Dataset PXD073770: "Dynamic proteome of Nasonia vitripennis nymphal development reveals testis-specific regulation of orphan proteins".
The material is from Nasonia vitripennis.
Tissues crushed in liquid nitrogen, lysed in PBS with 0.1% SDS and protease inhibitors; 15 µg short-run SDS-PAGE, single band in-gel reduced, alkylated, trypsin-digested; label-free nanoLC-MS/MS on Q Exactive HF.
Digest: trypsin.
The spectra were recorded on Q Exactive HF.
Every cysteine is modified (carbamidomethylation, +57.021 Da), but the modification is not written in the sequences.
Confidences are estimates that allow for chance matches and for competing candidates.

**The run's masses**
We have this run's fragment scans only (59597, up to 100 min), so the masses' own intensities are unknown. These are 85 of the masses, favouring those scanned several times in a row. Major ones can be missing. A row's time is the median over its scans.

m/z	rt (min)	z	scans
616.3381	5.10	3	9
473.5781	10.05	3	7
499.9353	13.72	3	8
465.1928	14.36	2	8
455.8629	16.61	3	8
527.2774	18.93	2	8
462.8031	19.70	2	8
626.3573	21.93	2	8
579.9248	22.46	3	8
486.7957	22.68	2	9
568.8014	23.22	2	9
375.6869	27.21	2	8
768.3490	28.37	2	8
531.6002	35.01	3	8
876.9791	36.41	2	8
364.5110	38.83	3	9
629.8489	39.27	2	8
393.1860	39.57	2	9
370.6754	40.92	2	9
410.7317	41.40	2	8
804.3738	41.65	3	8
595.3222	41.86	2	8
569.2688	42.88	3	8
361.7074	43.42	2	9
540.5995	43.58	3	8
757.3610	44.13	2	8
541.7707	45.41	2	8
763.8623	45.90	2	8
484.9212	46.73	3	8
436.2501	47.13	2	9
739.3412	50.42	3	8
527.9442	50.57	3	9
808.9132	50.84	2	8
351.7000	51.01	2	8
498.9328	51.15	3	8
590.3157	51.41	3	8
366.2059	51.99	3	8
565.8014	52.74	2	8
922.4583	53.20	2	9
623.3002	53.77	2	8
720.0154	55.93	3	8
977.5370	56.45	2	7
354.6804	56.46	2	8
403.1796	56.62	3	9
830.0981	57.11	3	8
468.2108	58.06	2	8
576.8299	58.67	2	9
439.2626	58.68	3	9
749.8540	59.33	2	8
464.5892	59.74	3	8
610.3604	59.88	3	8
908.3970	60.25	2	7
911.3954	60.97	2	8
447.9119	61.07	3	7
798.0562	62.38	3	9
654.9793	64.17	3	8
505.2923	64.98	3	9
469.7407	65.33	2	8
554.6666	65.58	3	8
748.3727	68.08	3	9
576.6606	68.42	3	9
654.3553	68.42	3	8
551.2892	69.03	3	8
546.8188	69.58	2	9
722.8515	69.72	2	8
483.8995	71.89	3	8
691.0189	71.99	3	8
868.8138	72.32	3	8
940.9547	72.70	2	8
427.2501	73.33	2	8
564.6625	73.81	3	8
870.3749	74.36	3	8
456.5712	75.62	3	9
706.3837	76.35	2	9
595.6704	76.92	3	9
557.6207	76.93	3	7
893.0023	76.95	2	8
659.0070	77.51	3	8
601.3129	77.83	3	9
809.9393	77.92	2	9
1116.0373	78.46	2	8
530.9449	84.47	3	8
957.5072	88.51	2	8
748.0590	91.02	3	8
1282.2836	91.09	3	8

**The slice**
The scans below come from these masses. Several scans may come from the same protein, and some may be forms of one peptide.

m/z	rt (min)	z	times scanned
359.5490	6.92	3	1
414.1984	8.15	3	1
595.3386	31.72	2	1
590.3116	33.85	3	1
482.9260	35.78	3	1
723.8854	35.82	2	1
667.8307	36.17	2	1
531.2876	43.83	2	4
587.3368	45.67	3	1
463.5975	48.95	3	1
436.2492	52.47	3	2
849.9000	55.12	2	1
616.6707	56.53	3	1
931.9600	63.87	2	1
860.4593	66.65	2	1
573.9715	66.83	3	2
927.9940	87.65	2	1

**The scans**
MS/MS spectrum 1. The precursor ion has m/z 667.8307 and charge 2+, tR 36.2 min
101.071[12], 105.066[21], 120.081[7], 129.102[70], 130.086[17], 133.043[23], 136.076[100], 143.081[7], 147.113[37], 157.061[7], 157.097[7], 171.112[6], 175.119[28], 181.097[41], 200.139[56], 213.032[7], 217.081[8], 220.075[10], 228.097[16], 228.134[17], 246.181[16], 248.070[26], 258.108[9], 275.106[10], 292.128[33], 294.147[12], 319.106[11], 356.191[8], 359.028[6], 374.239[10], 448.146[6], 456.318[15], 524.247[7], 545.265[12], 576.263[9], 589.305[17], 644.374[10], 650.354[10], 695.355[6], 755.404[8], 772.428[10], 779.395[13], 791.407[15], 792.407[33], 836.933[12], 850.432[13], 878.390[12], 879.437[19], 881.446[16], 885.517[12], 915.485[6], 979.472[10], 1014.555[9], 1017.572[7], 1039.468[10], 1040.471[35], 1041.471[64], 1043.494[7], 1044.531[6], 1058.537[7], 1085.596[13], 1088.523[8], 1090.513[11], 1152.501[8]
Peptide call: NIQEAGTDVIM(ox)K
Assignment confidence: 90%
Alternatives: none
Peak annotations: immonium Q 101.071, y1-18 129.102, y1-17 130.086, y1 147.113, a2 200.139, b2 228.134, y2 294.147, b3 356.191, y10-18^2 545.265, y7 779.395, y8 850.432, y9 979.472, y10-17 1090.513

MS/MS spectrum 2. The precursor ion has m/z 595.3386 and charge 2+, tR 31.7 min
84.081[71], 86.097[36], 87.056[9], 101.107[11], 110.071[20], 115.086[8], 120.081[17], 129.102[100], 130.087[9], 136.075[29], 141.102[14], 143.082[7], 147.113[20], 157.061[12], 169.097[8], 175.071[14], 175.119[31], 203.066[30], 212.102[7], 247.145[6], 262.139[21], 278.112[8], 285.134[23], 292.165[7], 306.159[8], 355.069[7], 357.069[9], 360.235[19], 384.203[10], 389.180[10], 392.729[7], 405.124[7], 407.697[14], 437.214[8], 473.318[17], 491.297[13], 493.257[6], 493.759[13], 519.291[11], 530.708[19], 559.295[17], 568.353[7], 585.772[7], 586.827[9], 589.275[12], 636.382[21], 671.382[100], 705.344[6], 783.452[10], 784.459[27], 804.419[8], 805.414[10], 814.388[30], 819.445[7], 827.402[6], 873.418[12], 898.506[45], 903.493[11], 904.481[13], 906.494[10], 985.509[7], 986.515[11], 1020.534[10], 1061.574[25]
Peptide call: KYNLPASQLR
Assignment confidence: 99%
Alternatives: none
Peak annotations: immonium K-17 84.081, immonium L/I 86.097, immonium N 87.056, a1 101.107, immonium Y 136.075, y1 175.119, b2 292.165, b3-17 389.180, a4 491.297, b4 519.291, prec-17^2 586.827, y6 671.382, y7 784.459, y8 898.506, y9 1061.574
Probable co-eluting peptide: SDSDFYIGKR/2 at m/z 594.29, with b2 203.066, y3 360.235, b4 405.124, y4 473.318, y5 636.382, y6 783.452, y8 985.509

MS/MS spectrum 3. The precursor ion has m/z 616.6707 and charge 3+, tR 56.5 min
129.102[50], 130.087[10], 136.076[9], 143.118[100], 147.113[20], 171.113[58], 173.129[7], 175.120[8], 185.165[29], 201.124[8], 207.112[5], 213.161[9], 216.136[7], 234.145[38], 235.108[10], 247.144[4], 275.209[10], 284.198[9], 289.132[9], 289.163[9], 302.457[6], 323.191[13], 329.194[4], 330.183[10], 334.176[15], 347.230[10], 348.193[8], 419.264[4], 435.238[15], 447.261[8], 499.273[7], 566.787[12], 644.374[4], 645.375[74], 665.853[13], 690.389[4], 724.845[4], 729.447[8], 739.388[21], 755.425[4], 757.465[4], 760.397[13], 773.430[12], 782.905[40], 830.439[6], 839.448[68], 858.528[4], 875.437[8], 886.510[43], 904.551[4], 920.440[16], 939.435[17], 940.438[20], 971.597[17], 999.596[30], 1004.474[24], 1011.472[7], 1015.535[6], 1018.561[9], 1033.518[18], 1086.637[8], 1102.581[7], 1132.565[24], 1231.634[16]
Peptide call: AVLSFVVKEDDPLCKK
Assignment confidence: 99%
Alternatives: none
Peak annotations: y1-18 129.102, y1-17 130.087, a2 143.118, y1 147.113, b2 171.113, LS-28 internal 173.129, VL-28 internal 185.165, LS internal 201.124, SF-28 internal 207.112, VL internal 213.161, SF internal 235.108, FV internal 247.144, y2 275.209, b3 284.198, CK internal 289.132, y5^2 323.191, LSF-18 internal 330.183, SFV internal 334.176, LSF internal 348.193, y3 435.238, VLSF internal 447.261, PLCK internal 499.273, y9^2 566.787, y5 645.375, y11^2 665.853, y12^2 739.388, y6 760.397, y13^2 782.905, y14-18^2 830.439, y14^2 839.448, y7 875.437, y8 1004.474, y9 1132.565, y10 1231.634

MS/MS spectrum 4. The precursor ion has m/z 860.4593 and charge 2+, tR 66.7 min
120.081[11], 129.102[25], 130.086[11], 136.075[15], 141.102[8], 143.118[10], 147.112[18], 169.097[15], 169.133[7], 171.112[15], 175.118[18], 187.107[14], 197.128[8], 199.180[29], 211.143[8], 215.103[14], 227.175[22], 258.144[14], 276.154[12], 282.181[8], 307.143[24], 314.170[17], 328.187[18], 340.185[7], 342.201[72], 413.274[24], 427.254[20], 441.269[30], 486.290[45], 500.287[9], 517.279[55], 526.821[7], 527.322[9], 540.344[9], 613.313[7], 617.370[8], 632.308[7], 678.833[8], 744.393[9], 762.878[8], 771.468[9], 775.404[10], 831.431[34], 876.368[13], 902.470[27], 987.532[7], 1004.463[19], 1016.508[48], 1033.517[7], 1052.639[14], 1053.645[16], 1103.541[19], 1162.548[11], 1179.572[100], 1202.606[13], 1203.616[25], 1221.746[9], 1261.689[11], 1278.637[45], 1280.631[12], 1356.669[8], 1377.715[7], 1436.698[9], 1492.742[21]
Against scan 3, the neutral mass is about 128.09 Da lighter. Recurring here: that scan's b2 and y1. Shifted by that mass: scan 3's y5 to 517.279 (y4 here), y6 to 632.308 (y5 here), y8 to 876.368 (y7 here), y9 to 1004.463 (y8 here), y10 to 1103.541 (y9 here).
Peptide call: AVLSFVVKEDDPLCK
Assignment confidence: 90%
Alternatives: none
Peak annotations: immonium F 120.081, y1-18 129.102, y1-17 130.086, a2 143.118, y1 147.112, b2 171.112, y2 307.143, b5-18 500.287, y4 517.279, b6 617.370, y5 632.308, y13^2 775.404, y7 876.368, y8 1004.463, y9 1103.541, y10 1202.606, b11 1203.616, y12 1436.698

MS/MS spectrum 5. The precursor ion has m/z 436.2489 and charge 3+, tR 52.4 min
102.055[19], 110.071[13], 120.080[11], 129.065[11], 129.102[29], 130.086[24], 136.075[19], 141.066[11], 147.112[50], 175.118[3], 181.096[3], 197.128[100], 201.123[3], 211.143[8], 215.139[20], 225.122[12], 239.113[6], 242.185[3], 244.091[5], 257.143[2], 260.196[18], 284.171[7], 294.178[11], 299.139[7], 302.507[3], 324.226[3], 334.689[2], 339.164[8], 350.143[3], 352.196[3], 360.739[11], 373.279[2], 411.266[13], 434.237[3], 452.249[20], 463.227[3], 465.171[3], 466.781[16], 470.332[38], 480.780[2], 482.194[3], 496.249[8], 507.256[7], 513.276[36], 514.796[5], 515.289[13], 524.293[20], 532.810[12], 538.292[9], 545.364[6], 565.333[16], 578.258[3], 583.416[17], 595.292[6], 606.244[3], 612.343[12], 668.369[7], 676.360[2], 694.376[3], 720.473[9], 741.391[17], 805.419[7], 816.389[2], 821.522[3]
Peptide call: ELNETHLPLLK
Assignment confidence: 99%
Alternatives: none
Peak annotations: a1 102.055, immonium H 110.071, y1-18 129.102, y1-17 130.086, y1 147.112, LP internal 211.143, a2 215.139, b2-18 225.122, TH internal 239.113, y2-18 242.185, NE internal 244.091, y2 260.196, LPL internal 324.226, b3-18 339.164, THL internal 352.196, y6^2 360.739, y3 373.279, y7^2 411.266, y8-18^2 466.781, y4 470.332, NETH internal 482.194, y9-17^2 524.293, y9^2 532.810, y5 583.416, y6 720.473, y7 821.522
Probable co-eluting peptide: QRLDVELGTFK/3 at m/z 435.91, with y2 294.178, y4 452.249, b4 513.276, y5 565.333, b5 612.343, y6 694.376, b6 741.391

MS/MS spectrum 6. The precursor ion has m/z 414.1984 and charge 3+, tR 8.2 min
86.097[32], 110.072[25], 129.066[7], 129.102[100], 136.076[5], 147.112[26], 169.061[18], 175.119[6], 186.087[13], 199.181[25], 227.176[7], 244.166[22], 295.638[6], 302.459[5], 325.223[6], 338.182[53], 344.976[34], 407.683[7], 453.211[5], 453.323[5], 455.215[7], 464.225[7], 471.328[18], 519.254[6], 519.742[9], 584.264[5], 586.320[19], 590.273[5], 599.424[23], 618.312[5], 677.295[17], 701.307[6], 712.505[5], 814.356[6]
Peptide call: GQQLHSHDYR
Assignment confidence: 99%
Alternatives: none
Peak annotations: immonium L/I 86.097, immonium H 110.072, immonium Y 136.076, b2-17 169.061, y1 175.119, b2 186.087, y4^2 295.638, y2 338.182, y6^2 407.683, y3 453.211, y7-18^2 455.215, y7^2 464.225, y8-18^2 519.254, y8-17^2 519.742, y4 590.273, y5 677.295, y6 814.356

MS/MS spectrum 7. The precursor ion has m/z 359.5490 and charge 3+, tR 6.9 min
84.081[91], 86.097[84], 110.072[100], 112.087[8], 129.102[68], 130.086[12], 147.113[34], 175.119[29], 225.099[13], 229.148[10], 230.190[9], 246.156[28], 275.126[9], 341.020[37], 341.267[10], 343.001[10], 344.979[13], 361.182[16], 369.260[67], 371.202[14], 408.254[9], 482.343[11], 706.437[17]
Peptide call: RVILSHHSK
Assignment confidence: 98%
Alternatives: none
Peak annotations: immonium K-17 84.081, immonium L/I 86.097, immonium H 110.072, immonium R-17 112.087, y1-18 129.102, y1-17 130.086, y1 147.113, SH internal 225.099, HH internal 275.126, a3 341.267, b3 369.260, y3 371.202, b4 482.343, b6 706.437

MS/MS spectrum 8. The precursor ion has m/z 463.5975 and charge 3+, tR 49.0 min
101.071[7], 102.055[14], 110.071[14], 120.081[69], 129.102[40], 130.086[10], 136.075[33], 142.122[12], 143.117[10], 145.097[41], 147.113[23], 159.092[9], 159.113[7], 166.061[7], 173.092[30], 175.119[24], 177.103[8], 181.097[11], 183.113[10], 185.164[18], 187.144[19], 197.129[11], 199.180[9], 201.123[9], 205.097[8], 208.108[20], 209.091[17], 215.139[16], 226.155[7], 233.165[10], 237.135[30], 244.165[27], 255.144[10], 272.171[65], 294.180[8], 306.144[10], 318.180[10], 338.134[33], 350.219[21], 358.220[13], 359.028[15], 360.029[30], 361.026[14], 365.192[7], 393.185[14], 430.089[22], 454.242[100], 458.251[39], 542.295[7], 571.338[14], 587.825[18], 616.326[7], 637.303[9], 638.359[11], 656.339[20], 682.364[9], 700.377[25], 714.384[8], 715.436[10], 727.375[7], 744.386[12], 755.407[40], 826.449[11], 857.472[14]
Peptide call: LTGFLLQDKEPK
Assignment confidence: 99%
Alternatives: none
Peak annotations: immonium Q 101.071, immonium E 102.055, immonium F 120.081, y1-18 129.102, y1-17 130.086, y1 147.113, a2 187.144, b2-18 197.129, b2 215.139, y2-18 226.155, y2 244.165, TGF internal 306.144, GFL internal 318.180, y10^2 587.825, y5 616.326, y6 744.386, y7 857.472
Probable co-eluting peptide: TAVNTFFK/2 at m/z 464.25, with b2 173.092, y2 294.180, y4 542.295, y5 656.339, y6 755.407, y7 826.449

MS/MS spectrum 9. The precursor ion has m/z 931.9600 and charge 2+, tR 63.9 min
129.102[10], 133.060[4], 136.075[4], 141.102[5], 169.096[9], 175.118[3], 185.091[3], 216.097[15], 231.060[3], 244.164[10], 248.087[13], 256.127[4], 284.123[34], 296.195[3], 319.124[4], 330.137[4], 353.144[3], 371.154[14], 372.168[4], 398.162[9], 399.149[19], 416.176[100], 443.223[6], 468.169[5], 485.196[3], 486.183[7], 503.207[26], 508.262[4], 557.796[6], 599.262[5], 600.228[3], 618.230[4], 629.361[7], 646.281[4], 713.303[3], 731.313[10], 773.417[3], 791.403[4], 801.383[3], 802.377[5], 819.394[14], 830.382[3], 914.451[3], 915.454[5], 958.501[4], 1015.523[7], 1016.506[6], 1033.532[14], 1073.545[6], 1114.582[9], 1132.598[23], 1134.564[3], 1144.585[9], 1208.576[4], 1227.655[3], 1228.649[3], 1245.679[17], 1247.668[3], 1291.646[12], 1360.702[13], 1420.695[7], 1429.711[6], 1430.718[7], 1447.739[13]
Peptide call: KYQENGVLTVIDSPADN
Assignment confidence: 99%
Alternatives: none
Peak annotations: y1 133.060, immonium Y 136.075, PA-28 internal 141.102, PA internal 169.096, SP internal 185.091, y2-17 231.060, y2 248.087, SPA internal 256.127, PAD internal 284.123, y3 319.124, DSPA internal 371.154, y4-18 398.162, y4-17 399.149, y4 416.176, y5-18 485.196, y5-17 486.183, y5 503.207, b9-18^2 508.262, b10-18^2 557.796, y6-18 600.228, y6 618.230, b5-17 646.281, y7-18 713.303, y7 731.313, a7 791.403, b7-18 801.383, b7-17 802.377, b7 819.394, y8 830.382, b8-17 915.454, b9-18 1015.523, b9-17 1016.506, b9 1033.532, b10-18 1114.582, b10 1132.598, b11-18 1227.655, b11-17 1228.649, b11 1245.679, b12 1360.702, b13-18 1429.711, b13-17 1430.718, b13 1447.739

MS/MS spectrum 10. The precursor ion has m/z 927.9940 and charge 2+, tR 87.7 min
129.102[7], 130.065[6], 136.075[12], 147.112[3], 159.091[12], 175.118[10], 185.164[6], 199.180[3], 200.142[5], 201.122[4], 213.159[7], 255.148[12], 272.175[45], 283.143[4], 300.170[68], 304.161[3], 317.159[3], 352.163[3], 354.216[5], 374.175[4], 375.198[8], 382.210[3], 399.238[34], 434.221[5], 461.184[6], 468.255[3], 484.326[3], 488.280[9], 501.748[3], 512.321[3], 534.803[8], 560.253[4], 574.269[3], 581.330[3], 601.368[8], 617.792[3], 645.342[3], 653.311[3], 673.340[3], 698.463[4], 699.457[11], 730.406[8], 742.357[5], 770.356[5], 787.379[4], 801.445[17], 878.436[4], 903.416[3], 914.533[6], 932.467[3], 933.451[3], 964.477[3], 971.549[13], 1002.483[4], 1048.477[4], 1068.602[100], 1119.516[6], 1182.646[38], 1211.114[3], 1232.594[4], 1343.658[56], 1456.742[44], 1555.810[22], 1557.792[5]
Peptide call: WLVLCN(deam)PGLAEIIAER
Assignment confidence: 99%
Alternatives: none
Peak annotations: immonium W 159.091, y1 175.118, LV-28 internal 185.164, LV internal 213.159, a2 272.175, b2 300.170, y2 304.161, y3 375.198, b3 399.238, a4 484.326, y4 488.280, b4 512.321, y10^2 534.803, PGLAEI internal 581.330, y5 601.368, y6 730.406, b6-17 770.356, b6 787.379, y7 801.445, y8 914.533, y9 971.549, y10 1068.602, y12 1343.658, y13 1456.742, y14 1555.810

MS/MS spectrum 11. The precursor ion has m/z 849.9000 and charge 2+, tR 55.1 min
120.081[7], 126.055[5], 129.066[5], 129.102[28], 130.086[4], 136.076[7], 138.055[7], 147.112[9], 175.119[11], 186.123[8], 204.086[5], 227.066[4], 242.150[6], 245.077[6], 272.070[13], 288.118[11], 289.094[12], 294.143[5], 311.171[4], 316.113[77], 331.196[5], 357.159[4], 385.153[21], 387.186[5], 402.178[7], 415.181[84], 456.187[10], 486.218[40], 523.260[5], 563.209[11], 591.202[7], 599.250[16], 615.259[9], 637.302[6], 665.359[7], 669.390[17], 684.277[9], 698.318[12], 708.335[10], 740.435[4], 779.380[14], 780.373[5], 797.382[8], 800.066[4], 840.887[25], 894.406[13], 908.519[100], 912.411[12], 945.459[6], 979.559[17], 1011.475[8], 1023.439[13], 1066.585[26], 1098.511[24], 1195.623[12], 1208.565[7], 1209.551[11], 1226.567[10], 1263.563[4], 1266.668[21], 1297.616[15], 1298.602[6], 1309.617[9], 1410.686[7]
Peptide call: QCLAQSVDVVCYEK
Assignment confidence: 90%
Alternatives: none
Peak annotations: y1-18 129.102, y1-17 130.086, immonium Y 136.076, y1 147.112, b2-17 272.070, b2 289.094, b3-17 385.153, b3 402.178, b4-17 456.187, y4 599.250, y5 698.318, y6-18 779.380, y6 797.382, prec-18^2 840.887, y7-18 894.406, y7 912.411, y8 1011.475, y9 1098.511, y10-18 1208.565, y10-17 1209.551, y10 1226.567, y11 1297.616, y12 1410.686

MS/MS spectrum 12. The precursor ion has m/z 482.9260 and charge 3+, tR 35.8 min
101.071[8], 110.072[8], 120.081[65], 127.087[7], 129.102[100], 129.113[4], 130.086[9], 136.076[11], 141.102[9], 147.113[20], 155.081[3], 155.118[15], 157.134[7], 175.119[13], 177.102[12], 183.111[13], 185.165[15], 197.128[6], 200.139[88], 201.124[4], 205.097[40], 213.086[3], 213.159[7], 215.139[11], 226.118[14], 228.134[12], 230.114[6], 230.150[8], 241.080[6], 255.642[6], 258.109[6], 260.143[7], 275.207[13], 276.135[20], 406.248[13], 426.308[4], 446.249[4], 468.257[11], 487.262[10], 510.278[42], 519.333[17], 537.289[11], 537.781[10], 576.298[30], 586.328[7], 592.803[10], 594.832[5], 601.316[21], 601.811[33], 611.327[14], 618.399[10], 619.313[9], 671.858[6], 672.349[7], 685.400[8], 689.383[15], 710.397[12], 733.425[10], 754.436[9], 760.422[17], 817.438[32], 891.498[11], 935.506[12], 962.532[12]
Against scan 1, the neutral mass is about 112.11 Da heavier. The peaks in common include scan 1's b2 and y1. Shifted by that mass: scan 1's y2 to 406.248 (y3 here), y7 to 891.498 (y8 here), y8 to 962.532 (y9 here).
Peptide call: NIQEAGTDVIMKK
Assignment confidence: 99%
Alternatives: none
Peak annotations: immonium Q 101.071, y1-18 129.102, y1-17 130.086, y1 147.113, a2 200.139, b2 228.134, AGT internal 230.114, EAG internal 258.109, y2 275.207, y3 406.248, y8^2 446.249, y4 519.333, y10-18^2 537.289, y10-17^2 537.781, y11-18^2 601.316, y11-17^2 601.811, y5 618.399, y6 733.425, y8 891.498, y9 962.532

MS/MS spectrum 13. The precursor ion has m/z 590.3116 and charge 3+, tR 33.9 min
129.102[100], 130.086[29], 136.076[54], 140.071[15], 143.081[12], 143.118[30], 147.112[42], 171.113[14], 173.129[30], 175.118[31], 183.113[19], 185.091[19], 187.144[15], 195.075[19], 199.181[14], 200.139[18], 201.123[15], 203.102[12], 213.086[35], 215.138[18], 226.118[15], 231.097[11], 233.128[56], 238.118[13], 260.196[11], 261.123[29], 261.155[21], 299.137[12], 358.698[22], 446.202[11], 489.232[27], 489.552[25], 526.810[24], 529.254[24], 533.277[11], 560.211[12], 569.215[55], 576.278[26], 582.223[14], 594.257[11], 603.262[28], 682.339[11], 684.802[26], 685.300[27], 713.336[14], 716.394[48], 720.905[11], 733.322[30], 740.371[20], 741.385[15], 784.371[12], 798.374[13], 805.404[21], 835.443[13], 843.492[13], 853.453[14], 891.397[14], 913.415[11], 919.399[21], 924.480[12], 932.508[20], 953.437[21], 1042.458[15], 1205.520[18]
Peptide call: FLHNVELAEPTNEKK
Assignment confidence: 90%
Alternatives: none
Peak annotations: y1-18 129.102, y1-17 130.086, y1 147.112, b2 261.155, y6^2 358.698, y6 716.394, b6 740.371, b7-18 835.443, b7 853.453, b8 924.480

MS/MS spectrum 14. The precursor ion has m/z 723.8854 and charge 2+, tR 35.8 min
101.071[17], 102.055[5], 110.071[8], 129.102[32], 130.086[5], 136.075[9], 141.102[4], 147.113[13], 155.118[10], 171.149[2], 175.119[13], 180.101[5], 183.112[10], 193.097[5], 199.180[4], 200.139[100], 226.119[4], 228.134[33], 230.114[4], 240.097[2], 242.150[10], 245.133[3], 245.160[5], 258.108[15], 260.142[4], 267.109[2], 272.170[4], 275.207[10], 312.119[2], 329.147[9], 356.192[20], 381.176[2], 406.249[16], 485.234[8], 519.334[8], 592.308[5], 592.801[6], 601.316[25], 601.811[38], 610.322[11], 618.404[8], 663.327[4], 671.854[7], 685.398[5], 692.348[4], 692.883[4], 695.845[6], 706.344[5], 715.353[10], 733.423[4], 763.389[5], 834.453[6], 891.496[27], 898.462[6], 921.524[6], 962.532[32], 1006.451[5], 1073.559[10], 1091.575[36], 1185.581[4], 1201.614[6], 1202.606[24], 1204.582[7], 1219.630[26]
Same neutral mass as scan 12, in a different charge state and at about the same time. Recurring here: scan 12's y1, y2, y3, y4, y5, y6, y8 and y9.
Peptide call: NIQEAGTDVIMKK
Assignment confidence: 99%
Alternatives: none
Peak annotations: immonium Q 101.071, immonium E 102.055, y1-18 129.102, y1-17 130.086, y1 147.113, a2 200.139, b2 228.134, AGT internal 230.114, QE-18 internal 240.097, IQ internal 242.150, IM internal 245.133, QE internal 258.108, MK internal 260.142, y2 275.207, QEA internal 329.147, b3 356.192, y3 406.249, b4 485.234, y4 519.334, y11-18^2 601.316, y11-17^2 601.811, y11^2 610.322, y5 618.404, y6 733.423, y8 891.496, y9 962.532, y10-18 1073.559, y10 1091.575, y11-18 1201.614, y11-17 1202.606, y11 1219.630

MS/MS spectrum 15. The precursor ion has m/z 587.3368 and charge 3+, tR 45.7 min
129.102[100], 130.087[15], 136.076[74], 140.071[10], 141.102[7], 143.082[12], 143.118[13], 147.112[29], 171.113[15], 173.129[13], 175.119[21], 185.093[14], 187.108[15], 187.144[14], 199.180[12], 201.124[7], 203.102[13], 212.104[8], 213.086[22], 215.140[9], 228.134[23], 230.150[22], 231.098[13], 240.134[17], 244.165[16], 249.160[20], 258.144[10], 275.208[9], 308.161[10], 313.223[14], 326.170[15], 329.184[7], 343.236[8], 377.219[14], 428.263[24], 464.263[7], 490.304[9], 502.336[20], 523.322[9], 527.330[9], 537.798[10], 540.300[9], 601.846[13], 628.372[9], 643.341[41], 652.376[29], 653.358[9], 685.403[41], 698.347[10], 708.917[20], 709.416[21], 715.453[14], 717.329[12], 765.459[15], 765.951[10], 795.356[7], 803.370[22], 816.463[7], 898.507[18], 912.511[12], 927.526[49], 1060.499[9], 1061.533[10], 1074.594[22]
Peptide call: ETILTKFPDNVVQKK
Assignment confidence: 99%
Alternatives: none
Peak annotations: y1-18 129.102, y1-17 130.087, y1 147.112, a2 203.102, b2-18 213.086, b2 231.098, y2 275.208, b3-18 326.170, LTK internal 343.236, TKF internal 377.219, y8^2 464.263, LTKF internal 490.304, y4 502.336, y9^2 537.798, b5-18 540.300, y10^2 601.846, y11^2 652.376, y12^2 708.917, y12^2 isotope 709.416, y6 715.453, y13^2 765.459, b7-17 816.463, b8-18 912.511, y8 927.526, y9 1074.594

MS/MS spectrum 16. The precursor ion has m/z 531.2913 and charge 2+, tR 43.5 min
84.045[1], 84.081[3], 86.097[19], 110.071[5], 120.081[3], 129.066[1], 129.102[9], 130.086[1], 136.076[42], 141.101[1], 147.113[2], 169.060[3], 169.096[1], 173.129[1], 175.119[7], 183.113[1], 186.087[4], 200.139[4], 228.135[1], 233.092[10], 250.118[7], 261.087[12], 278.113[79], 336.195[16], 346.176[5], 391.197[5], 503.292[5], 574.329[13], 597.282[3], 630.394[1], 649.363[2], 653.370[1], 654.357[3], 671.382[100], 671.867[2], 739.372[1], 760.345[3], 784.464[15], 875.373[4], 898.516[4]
Relative to scan 2, this peptide measures about 128.09 Da lighter. Recurring here: that scan's y1, y6, y7 and y8. Moved by the same mass: scan 2's b4 to 391.197 (b3 here).
Peptide call: YNLPASQLR
Assignment confidence: 99%
Alternatives: none
Peak annotations: immonium Q-17 84.045, immonium L/I 86.097, immonium Y 136.076, PA-28 internal 141.101, PA internal 169.096, y1 175.119, NL-28 internal 200.139, NL internal 228.135, a2 250.118, b2-17 261.087, b2 278.113, y6^2 336.195, b3 391.197, y4 503.292, y5 574.329, y6-18 653.370, y6-17 654.357, y6 671.382, y7 784.464, y8 898.516

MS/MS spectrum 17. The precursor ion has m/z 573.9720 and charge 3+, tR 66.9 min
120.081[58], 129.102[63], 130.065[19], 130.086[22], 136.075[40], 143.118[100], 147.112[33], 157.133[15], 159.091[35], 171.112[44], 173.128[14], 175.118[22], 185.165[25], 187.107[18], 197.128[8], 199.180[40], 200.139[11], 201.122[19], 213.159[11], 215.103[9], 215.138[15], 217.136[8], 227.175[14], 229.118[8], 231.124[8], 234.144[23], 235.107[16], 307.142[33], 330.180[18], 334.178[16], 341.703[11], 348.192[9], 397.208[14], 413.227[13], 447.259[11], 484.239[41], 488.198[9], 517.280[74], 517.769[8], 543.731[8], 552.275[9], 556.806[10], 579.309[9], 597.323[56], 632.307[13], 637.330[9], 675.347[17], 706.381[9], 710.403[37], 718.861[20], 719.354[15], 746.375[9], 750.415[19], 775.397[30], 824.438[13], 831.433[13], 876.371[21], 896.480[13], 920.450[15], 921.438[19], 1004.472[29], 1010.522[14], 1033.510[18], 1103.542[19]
Same neutral mass as scan 4, at another charge and at about the same time. The peaks in common include that scan's y1, y2, y4, y5, y7, y8, y9 and y13^2.
Peptide call: AVLSFVVKEDDPLCK
Assignment confidence: 99%
Alternatives: none
Peak annotations: immonium F 120.081, y1-18 129.102, y1-17 130.086, a2 143.118, y1 147.112, b2 171.112, y2 307.142, LSF-18 internal 330.180, SFV internal 334.178, LSF internal 348.192, VLSF internal 447.259, KEDD internal 488.198, y4 517.280, y9^2 552.275, y5 632.307, y11^2 675.347, y12^2 718.861, y13^2 775.397, y7 876.371, y8 1004.472, y9 1103.542
Probable co-eluting peptide: KHFPSINWLISYSK/3 at m/z 573.98, with y2 234.144, y3 397.208, b3 413.227, y4 484.239, y5 597.323, y6 710.403, b7 824.438, b8 1010.522

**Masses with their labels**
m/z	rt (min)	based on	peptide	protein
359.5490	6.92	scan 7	RVILSHHSK	Flavin-containing monooxygenase (A0A7M7GI64)
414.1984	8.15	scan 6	GQQLHSHDYR	Flavin-containing monooxygenase (A0A7M7GI64)
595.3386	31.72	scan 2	KYNLPASQLR	m7GpppX diphosphatase (A0A7M7GFC5)
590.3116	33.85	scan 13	FLHNVELAEPTNEKK	Flavin-containing monooxygenase (A0A7M7GI64)
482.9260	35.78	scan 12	NIQEAGTDVIMKK	m7GpppX diphosphatase (A0A7M7GFC5)
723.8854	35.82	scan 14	NIQEAGTDVIMKK	m7GpppX diphosphatase (A0A7M7GFC5)
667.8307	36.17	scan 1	NIQEAGTDVIM(ox)K	m7GpppX diphosphatase (A0A7M7GFC5)
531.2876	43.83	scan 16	YNLPASQLR	m7GpppX diphosphatase (A0A7M7GFC5)
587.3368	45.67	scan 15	ETILTKFPDNVVQKK	Flavin-containing monooxygenase (A0A7M7GI64)
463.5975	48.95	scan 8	LTGFLLQDKEPK	Anamorsin homolog (A0A7M7G549)
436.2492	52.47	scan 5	ELNETHLPLLK	m7GpppX diphosphatase (A0A7M7GFC5)
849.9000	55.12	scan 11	QCLAQSVDVVCYEK	Flavin-containing monooxygenase (A0A7M7GI64)
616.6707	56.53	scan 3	AVLSFVVKEDDPLCKK	m7GpppX diphosphatase (A0A7M7GFC5)
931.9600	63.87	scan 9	KYQENGVLTVIDSPADN	m7GpppX diphosphatase (A0A7M7GFC5)
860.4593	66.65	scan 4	AVLSFVVKEDDPLCK	m7GpppX diphosphatase (A0A7M7GFC5)
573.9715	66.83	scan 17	AVLSFVVKEDDPLCK	m7GpppX diphosphatase (A0A7M7GFC5)
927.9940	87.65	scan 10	WLVLCN(deam)PGLAEIIAER	PYGM of Oryctolagus cuniculus, a contaminant

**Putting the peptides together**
- Scans 1, 2, 3, 4, 5, 9, 12, 14, 16 and 17: 8 peptides of m7GpppX diphosphatase (100121865, A0A7M7GFC5). These scans cover residues 232-264 and 315-346 of its 346 residues.
- Scans 6, 7, 11, 13 and 15: 5 peptides of Flavin-containing monooxygenase (100124247, A0A7M7GI64). These scans cover residues 18-31, 110-124, 168-177 and 209-232 of its 423 residues.